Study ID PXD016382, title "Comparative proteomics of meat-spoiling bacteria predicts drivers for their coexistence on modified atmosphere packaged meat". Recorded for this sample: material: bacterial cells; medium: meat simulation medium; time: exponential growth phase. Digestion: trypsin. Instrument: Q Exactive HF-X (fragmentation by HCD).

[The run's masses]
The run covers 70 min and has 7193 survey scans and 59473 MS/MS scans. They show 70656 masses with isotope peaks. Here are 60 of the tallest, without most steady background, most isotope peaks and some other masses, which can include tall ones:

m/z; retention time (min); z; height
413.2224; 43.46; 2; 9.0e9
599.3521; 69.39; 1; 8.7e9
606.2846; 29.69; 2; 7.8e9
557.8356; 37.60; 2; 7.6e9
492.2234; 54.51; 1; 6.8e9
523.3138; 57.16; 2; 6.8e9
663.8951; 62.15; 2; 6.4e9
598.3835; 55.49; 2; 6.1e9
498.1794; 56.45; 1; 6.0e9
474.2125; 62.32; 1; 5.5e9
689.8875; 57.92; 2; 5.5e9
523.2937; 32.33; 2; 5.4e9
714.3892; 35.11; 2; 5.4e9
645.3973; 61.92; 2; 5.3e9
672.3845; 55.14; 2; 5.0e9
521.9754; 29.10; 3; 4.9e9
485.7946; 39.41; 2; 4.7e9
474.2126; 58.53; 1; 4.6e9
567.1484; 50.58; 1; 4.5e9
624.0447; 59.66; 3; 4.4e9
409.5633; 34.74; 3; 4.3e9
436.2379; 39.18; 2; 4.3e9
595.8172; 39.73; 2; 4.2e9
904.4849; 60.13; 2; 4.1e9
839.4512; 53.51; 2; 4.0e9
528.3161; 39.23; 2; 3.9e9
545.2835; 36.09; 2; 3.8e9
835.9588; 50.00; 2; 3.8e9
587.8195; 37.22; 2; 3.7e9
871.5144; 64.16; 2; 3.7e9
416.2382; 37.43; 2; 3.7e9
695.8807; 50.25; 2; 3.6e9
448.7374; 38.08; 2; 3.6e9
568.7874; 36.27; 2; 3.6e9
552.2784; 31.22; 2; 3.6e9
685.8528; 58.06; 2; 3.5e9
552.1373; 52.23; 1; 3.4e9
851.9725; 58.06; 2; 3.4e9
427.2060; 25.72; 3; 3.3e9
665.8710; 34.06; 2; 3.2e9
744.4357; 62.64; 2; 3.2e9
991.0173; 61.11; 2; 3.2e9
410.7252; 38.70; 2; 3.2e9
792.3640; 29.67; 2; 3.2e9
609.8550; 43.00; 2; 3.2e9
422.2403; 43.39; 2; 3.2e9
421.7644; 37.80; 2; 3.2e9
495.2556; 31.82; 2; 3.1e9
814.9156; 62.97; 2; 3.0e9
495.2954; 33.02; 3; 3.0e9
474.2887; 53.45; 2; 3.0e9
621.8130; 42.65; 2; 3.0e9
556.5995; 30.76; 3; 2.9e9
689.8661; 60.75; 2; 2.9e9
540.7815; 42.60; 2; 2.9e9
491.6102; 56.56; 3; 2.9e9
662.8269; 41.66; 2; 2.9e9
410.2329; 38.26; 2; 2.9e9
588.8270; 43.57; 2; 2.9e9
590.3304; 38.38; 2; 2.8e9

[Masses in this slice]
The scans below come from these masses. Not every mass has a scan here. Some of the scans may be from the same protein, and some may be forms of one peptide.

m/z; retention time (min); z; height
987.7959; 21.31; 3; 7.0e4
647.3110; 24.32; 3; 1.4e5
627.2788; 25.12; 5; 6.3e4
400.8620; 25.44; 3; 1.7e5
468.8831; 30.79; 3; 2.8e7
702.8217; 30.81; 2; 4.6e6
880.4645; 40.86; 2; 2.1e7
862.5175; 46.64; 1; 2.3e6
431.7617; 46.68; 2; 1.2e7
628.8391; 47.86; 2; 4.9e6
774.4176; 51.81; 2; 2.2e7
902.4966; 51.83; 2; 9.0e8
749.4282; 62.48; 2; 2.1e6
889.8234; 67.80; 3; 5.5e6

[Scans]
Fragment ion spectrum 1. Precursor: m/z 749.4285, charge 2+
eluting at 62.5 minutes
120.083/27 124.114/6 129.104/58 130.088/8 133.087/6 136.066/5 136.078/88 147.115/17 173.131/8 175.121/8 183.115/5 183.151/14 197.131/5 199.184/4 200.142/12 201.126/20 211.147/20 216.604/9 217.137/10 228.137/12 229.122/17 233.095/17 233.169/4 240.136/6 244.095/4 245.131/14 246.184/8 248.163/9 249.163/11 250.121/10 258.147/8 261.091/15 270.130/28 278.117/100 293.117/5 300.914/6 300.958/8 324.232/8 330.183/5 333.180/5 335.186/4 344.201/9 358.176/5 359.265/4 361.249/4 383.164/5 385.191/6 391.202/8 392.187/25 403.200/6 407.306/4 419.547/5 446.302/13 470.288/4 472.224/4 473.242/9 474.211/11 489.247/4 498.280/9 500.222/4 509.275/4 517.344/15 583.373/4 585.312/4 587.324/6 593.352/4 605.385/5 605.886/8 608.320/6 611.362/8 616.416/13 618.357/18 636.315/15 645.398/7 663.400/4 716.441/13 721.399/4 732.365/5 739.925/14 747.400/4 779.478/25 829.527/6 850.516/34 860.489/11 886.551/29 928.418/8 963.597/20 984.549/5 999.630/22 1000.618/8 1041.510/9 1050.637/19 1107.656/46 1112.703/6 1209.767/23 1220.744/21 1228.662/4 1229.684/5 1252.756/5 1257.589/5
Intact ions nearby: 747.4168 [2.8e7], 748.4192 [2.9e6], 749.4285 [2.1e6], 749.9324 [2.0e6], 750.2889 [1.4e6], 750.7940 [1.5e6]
Call: YNLGSLAYVASLVK
Conf.: 99%
Next best: -
Ions assigned: 147.12 y1, 246.18 y2, 359.27 y3, 446.30 y4, 517.34 y5, 616.42 y6, 779.48 y7, 850.52 y8, 963.60 y9, 1050.64 y10, 1107.66 y11, 1220.74 y12, 278.12 b2, 391.20 b3, 129.10 y1-H2O, 130.09 y1-NH3, 261.09 b2-NH3, 250.12 a2, 240.14 LGS-H2O internal, 258.15 LGS internal, 136.08 immonium Y

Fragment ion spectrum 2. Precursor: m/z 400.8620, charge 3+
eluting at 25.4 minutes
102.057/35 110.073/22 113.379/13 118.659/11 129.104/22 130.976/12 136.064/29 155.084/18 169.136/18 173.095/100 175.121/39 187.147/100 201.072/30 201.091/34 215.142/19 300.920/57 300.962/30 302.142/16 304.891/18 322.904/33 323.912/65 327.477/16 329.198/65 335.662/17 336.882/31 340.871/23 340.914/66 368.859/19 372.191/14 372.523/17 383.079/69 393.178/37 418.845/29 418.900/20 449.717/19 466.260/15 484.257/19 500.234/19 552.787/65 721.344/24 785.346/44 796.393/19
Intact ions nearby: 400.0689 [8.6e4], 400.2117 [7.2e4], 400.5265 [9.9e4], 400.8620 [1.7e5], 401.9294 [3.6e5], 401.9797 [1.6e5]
Call: no confident match

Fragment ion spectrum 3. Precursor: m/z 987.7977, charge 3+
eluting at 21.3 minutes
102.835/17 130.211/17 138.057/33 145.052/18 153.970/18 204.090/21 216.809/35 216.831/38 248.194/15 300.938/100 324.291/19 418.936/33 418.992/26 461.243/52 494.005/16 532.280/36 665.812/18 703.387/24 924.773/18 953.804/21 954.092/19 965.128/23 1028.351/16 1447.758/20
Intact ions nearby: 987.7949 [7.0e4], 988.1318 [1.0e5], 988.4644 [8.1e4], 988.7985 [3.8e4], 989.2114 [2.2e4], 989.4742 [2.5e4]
Call: no confident match

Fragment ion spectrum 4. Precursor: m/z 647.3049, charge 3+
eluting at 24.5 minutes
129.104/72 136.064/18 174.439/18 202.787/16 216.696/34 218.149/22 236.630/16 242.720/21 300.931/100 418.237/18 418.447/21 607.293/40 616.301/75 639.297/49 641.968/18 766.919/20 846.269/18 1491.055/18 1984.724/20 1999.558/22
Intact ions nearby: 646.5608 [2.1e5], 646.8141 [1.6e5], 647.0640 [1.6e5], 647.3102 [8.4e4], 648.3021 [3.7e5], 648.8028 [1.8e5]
Call: no peptide assigned

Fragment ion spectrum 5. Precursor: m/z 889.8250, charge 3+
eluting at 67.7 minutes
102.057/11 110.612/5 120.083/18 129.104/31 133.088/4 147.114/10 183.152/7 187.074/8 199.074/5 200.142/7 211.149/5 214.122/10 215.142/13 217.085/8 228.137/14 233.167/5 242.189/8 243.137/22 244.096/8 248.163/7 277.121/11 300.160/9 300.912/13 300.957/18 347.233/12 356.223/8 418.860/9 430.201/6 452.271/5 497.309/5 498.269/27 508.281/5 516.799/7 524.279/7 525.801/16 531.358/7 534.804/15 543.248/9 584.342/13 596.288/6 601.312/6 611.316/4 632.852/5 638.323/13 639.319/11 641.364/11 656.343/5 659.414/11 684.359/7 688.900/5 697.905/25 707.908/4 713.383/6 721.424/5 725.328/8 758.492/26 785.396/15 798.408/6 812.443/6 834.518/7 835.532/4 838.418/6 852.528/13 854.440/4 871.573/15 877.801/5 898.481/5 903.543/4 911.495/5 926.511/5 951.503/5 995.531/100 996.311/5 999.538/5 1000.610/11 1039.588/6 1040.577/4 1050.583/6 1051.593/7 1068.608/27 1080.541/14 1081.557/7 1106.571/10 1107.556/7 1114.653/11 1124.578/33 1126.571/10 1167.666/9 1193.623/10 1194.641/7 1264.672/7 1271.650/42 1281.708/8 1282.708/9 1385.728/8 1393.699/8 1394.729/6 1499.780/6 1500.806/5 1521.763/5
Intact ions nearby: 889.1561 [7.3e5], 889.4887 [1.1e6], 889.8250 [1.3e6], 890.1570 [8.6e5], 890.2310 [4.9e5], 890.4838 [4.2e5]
Call: EIIKPASISEVNLFEPLFNEFTK picked at isotope +2
Conf.: 99%
Next best: -
Ions assigned: 147.11 y1, 248.16 y2, 524.28 y4, 638.32 y5, 785.40 y6, 898.48 y7, 995.53 y8, 498.27 y8++, 1124.58 y9, 1271.65 y10, 243.14 b2, 356.22 b3, 852.53 b8, 1068.61 b10, 534.80 b10++, 1167.67 b11, 584.34 b11++, 1281.71 b12, 641.36 b12++, 697.91 b13++, 129.10 y1-H2O, 1106.57 y9-H2O, 1107.56 y9-NH3, 684.36 y11-NH3++, 834.52 b8-H2O, 525.80 b10-H2O++, 632.85 b12-NH3++, 688.90 b13-H2O++, 102.06 a1, 215.14 a2, 183.15 PL-CO internal, 199.07 SE-H2O internal, 200.14 NL-CO internal, 211.15 PL internal, 214.12 VN internal, 217.09 SE internal, 228.14 NL internal, 242.19 IK internal, 244.10 NE internal, 277.12 FE internal, 430.20 SEVN internal, 120.08 immonium F, 1282.71 b12 M+1

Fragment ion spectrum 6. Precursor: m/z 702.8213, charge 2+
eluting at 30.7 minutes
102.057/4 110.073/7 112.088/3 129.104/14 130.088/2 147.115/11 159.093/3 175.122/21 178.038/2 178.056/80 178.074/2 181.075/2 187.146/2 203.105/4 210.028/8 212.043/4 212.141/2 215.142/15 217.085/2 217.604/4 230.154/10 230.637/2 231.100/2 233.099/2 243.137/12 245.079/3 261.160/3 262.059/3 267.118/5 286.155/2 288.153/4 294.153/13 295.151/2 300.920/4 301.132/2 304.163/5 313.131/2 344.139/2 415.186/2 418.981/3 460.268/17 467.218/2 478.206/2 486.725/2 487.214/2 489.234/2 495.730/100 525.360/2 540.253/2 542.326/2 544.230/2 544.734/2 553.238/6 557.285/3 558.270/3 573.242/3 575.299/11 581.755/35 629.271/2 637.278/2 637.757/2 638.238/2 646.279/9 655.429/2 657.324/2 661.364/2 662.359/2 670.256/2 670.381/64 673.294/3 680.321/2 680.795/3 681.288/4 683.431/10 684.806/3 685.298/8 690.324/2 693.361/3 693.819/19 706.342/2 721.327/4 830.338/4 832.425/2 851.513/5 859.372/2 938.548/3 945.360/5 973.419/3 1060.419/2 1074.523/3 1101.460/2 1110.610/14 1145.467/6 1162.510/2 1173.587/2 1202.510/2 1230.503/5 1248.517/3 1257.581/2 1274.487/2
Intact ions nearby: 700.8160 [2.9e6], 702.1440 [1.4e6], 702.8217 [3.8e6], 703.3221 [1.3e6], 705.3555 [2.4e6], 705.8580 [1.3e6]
Call: IEGDGGWDDRER
Conf.: 99%
Next best: -
Ions assigned: 175.12 y1, 304.16 y2, 460.27 y3, 575.30 y4, 690.32 y5, 467.22 y7++, 495.73 y8++, 553.24 y9++, 1162.51 y10, 581.76 y10++, 646.28 y11++, 243.14 b2, 415.19 b4, 830.34 b8, 945.36 b9, 1101.46 b10, 1230.50 b11, 286.16 y2-H2O, 557.29 y4-H2O, 558.27 y4-NH3, 673.29 y5-NH3, 859.37 y6-NH3, 973.42 y8-NH3, 486.73 y8-H2O++, 487.21 y8-NH3++, 544.23 y9-H2O++, 544.73 y9-NH3++, 1145.47 y10-NH3, 573.24 y10-NH3++, 637.28 y11-H2O++, 637.76 y11-NH3++, 215.14 a2, 693.82 p-H2O++, 301.13 GGW internal, 102.06 immonium E, 112.09 immonium R-NH3, 159.09 immonium W

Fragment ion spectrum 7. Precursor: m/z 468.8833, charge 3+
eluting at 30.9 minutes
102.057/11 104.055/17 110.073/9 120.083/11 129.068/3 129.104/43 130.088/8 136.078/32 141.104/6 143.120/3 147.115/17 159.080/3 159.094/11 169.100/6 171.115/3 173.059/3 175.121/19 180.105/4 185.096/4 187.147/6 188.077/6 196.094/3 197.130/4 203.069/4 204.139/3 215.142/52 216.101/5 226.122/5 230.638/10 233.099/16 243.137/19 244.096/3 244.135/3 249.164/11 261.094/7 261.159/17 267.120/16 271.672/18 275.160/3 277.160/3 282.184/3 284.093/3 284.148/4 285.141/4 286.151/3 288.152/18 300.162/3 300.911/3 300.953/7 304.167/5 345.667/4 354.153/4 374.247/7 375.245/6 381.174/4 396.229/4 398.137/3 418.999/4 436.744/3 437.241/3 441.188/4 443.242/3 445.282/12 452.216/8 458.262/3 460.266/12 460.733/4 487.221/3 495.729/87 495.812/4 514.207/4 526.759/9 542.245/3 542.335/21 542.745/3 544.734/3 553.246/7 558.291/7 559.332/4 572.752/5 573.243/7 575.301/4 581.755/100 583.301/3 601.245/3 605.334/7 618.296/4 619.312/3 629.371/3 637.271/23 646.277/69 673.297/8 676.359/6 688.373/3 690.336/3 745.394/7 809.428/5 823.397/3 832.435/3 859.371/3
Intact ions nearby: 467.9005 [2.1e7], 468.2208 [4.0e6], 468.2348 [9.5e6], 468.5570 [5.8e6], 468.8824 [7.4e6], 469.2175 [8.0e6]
Same neutral mass as scan 6, at another charge and at about the same time. The peaks in common include scan 6's y1, y2, y3, y4, y8++, y9++, y10++ and y11++.
Call: IEGDGGWDDRER
Conf.: 99%
Next best: -
Ions assigned: 175.12 y1, 304.17 y2, 460.27 y3, 230.64 y3++, 575.30 y4, 288.15 y4++, 345.67 y5++, 495.73 y8++, 553.25 y9++, 581.76 y10++, 646.28 y11++, 243.14 b2, 300.16 b3, 286.15 y2-H2O, 443.24 y3-NH3, 673.30 y5-NH3, 487.22 y8-NH3++, 544.73 y9-NH3++, 572.75 y10-H2O++, 573.24 y10-NH3++, 637.27 y11-H2O++, 215.14 a2, 173.06 GD internal, 102.06 immonium E, 159.09 immonium W

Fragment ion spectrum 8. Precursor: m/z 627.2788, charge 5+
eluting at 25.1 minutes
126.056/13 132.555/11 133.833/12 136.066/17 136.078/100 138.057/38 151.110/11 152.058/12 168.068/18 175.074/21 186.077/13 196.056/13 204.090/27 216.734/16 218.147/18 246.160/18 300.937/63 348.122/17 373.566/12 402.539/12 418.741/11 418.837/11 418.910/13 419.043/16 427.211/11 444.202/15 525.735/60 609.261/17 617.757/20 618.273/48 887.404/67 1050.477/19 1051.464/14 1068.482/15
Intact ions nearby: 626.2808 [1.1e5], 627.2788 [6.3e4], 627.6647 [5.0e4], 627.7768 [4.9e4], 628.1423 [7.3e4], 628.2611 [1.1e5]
Call: not identified

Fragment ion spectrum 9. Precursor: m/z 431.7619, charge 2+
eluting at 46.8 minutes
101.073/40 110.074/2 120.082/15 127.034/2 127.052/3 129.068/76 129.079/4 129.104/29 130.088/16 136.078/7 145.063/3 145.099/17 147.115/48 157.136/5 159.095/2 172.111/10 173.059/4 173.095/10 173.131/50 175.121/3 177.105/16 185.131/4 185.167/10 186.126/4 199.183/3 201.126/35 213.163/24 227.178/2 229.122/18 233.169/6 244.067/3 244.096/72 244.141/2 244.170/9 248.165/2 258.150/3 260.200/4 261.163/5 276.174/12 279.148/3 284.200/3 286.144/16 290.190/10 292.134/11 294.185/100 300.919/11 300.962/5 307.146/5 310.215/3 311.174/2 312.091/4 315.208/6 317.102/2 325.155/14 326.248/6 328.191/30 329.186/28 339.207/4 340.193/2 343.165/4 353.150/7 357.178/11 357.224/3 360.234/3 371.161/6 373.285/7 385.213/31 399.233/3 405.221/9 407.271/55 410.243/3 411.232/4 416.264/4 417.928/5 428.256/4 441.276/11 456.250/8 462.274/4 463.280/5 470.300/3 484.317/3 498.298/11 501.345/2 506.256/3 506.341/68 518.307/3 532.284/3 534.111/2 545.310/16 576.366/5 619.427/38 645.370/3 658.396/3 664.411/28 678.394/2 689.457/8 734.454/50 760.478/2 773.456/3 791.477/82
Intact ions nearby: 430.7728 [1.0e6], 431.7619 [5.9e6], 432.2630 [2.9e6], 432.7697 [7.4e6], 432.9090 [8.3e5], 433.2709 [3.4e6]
Call: ENVIIFK
Conf.: 95%
Next best: -
Ions assigned: 147.12 y1, 294.19 y2, 407.27 y3, 619.43 y5, 310.22 y5++, 244.10 b2, 343.17 b3, 456.25 b4, 129.10 y1-H2O, 130.09 y1-NH3, 276.17 y2-H2O, 325.16 b3-H2O, 428.26 a4, 326.25 VII internal, 120.08 immonium F

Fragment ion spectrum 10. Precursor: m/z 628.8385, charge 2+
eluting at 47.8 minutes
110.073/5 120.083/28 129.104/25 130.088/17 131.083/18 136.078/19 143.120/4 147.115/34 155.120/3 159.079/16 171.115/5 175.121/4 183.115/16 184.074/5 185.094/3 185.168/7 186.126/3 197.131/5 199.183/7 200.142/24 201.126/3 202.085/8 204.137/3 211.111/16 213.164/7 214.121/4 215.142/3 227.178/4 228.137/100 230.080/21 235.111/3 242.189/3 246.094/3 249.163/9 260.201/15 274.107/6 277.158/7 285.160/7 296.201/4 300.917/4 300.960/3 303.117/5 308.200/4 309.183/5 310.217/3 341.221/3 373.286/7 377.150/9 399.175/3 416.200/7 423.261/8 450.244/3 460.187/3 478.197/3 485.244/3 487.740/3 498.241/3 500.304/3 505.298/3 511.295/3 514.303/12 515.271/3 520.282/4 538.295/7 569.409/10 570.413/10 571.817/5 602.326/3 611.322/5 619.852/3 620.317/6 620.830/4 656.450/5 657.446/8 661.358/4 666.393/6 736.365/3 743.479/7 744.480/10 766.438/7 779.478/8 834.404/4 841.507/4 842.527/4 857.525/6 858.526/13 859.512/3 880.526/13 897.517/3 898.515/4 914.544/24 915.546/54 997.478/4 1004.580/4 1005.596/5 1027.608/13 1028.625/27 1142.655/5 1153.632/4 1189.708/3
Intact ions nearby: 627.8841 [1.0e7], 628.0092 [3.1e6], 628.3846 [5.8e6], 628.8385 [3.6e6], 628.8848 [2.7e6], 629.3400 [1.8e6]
Call: NDFTLKDYLK
Conf.: 99%
Next best: -
Ions assigned: 147.12 y1, 260.20 y2, 423.26 y3, 538.30 y4, 666.39 y5, 779.48 y6, 880.53 y7, 1027.61 y8, 514.30 y8++, 571.82 y9++, 230.08 b2, 377.15 b3, 478.20 b4, 834.40 b7, 997.48 b8, 129.10 y1-H2O, 130.09 y1-NH3, 242.19 y2-H2O, 520.28 y4-H2O, 505.30 y8-H2O++, 460.19 b4-H2O, 202.09 a2, 120.08 immonium F, 136.08 immonium Y

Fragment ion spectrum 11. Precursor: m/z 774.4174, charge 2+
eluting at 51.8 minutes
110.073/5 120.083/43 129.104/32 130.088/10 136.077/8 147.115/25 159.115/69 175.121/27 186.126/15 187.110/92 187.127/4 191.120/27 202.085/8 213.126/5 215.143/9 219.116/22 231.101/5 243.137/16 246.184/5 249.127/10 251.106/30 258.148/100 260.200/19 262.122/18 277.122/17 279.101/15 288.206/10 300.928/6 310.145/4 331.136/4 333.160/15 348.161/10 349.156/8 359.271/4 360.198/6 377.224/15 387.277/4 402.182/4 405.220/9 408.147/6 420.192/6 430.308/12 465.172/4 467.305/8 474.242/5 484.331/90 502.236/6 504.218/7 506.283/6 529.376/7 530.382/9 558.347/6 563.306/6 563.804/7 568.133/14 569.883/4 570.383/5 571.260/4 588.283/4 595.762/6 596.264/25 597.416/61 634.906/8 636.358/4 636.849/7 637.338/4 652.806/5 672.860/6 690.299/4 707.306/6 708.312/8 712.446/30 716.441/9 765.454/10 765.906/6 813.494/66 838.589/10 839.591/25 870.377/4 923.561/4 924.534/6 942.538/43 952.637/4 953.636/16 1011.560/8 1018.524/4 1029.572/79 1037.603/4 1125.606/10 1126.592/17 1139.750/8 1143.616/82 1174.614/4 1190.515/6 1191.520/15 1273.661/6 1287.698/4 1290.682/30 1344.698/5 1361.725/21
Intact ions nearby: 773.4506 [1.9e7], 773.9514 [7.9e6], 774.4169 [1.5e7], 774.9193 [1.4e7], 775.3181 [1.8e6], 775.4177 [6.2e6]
Call: SVAFNSETDLPVIR
Conf.: 99%
Next best: -
Ions assigned: 175.12 y1, 288.21 y2, 387.28 y3, 484.33 y4, 597.42 y5, 712.45 y6, 813.49 y7, 942.54 y8, 1029.57 y9, 1143.62 y10, 1290.68 y11, 1361.73 y12, 187.11 b2, 258.15 b3, 405.22 b4, 467.31 y4-NH3, 924.53 y8-H2O, 1011.56 y9-H2O, 506.28 y9-H2O++, 1125.61 y10-H2O, 1126.59 y10-NH3, 563.31 y10-H2O++, 1273.66 y11-NH3, 637.34 y11-NH3++, 1344.70 y12-NH3, 502.24 b5-NH3, 588.28 b6-H2O, 159.12 a2, 377.22 a4, 765.91 p-NH3++, 191.12 AF-CO internal, 202.09 NS internal, 219.12 AF internal, 231.10 ET internal, 262.12 FN internal, 333.16 AFN internal, 349.16 FNS internal, 420.19 AFNS internal, 120.08 immonium F, 563.80 y10-H2O++ M+1
Probable second peptide in the scan: DYEGKNPLVVGILK [z=2] - 147.12 y1, 260.20 y2, 279.10 b2, 408.15 b3, 430.31 y4, 529.38 y5, 707.31 b6, 838.59 y8, 952.64 y9

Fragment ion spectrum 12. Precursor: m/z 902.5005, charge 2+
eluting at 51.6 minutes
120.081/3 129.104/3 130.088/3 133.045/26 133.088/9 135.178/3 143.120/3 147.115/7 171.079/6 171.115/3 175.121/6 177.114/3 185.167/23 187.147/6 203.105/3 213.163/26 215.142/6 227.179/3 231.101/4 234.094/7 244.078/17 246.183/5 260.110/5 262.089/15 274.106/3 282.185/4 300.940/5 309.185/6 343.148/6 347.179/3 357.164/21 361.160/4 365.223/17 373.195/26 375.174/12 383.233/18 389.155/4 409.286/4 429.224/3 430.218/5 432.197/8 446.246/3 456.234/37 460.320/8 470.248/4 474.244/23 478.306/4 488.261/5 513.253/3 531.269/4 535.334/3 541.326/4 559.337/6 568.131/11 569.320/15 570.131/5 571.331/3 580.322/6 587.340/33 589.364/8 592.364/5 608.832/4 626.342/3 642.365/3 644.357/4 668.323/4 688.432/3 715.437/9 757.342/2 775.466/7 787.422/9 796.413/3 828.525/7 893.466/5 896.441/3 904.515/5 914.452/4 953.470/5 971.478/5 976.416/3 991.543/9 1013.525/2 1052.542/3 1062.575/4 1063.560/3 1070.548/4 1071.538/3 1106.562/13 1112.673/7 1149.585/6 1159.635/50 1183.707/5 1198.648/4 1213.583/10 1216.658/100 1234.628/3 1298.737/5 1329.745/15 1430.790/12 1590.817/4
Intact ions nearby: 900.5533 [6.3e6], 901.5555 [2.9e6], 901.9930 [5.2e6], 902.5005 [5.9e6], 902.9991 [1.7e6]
Call: unassigned

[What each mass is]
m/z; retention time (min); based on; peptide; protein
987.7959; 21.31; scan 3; no label; -
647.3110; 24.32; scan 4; no label; -
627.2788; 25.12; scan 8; no label; -
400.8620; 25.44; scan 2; no label; -
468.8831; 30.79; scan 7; IEGDGGWDDRER; HD domain-containing protein (A0A2R7ZVI9)
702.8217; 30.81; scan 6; IEGDGGWDDRER; HD domain-containing protein (A0A2R7ZVI9)
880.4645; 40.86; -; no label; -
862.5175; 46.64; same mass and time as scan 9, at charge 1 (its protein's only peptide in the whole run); ENVIIFK; Uncharacterized protein (E1U2R7) (rests on one peptide)
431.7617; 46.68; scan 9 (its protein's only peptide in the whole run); ENVIIFK; Uncharacterized protein (E1U2R7) (rests on one peptide)
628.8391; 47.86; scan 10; NDFTLKDYLK; HD domain-containing protein (A0A2R7ZVI9)
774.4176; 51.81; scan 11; SVAFNSETDLPVIR; HD domain-containing protein (A0A2R7ZVI9)
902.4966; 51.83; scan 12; no label; -
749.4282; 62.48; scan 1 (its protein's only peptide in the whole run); YNLGSLAYVASLVK; Diacylglycerol kinase family lipid kinase (A0AAW8R8P9) (rests on one peptide)
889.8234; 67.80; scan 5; EIIKPASISEVNLFEPLFNEFTK picked at isotope +2; a variant or close relative of HD domain-containing protein (A0A2R7ZVI9)

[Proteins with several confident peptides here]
- Scans 5, 6, 7, 10 and 11: 4 peptides of HD domain-containing protein (CKN69_08850, A0A2R7ZVI9) or of its close relatives.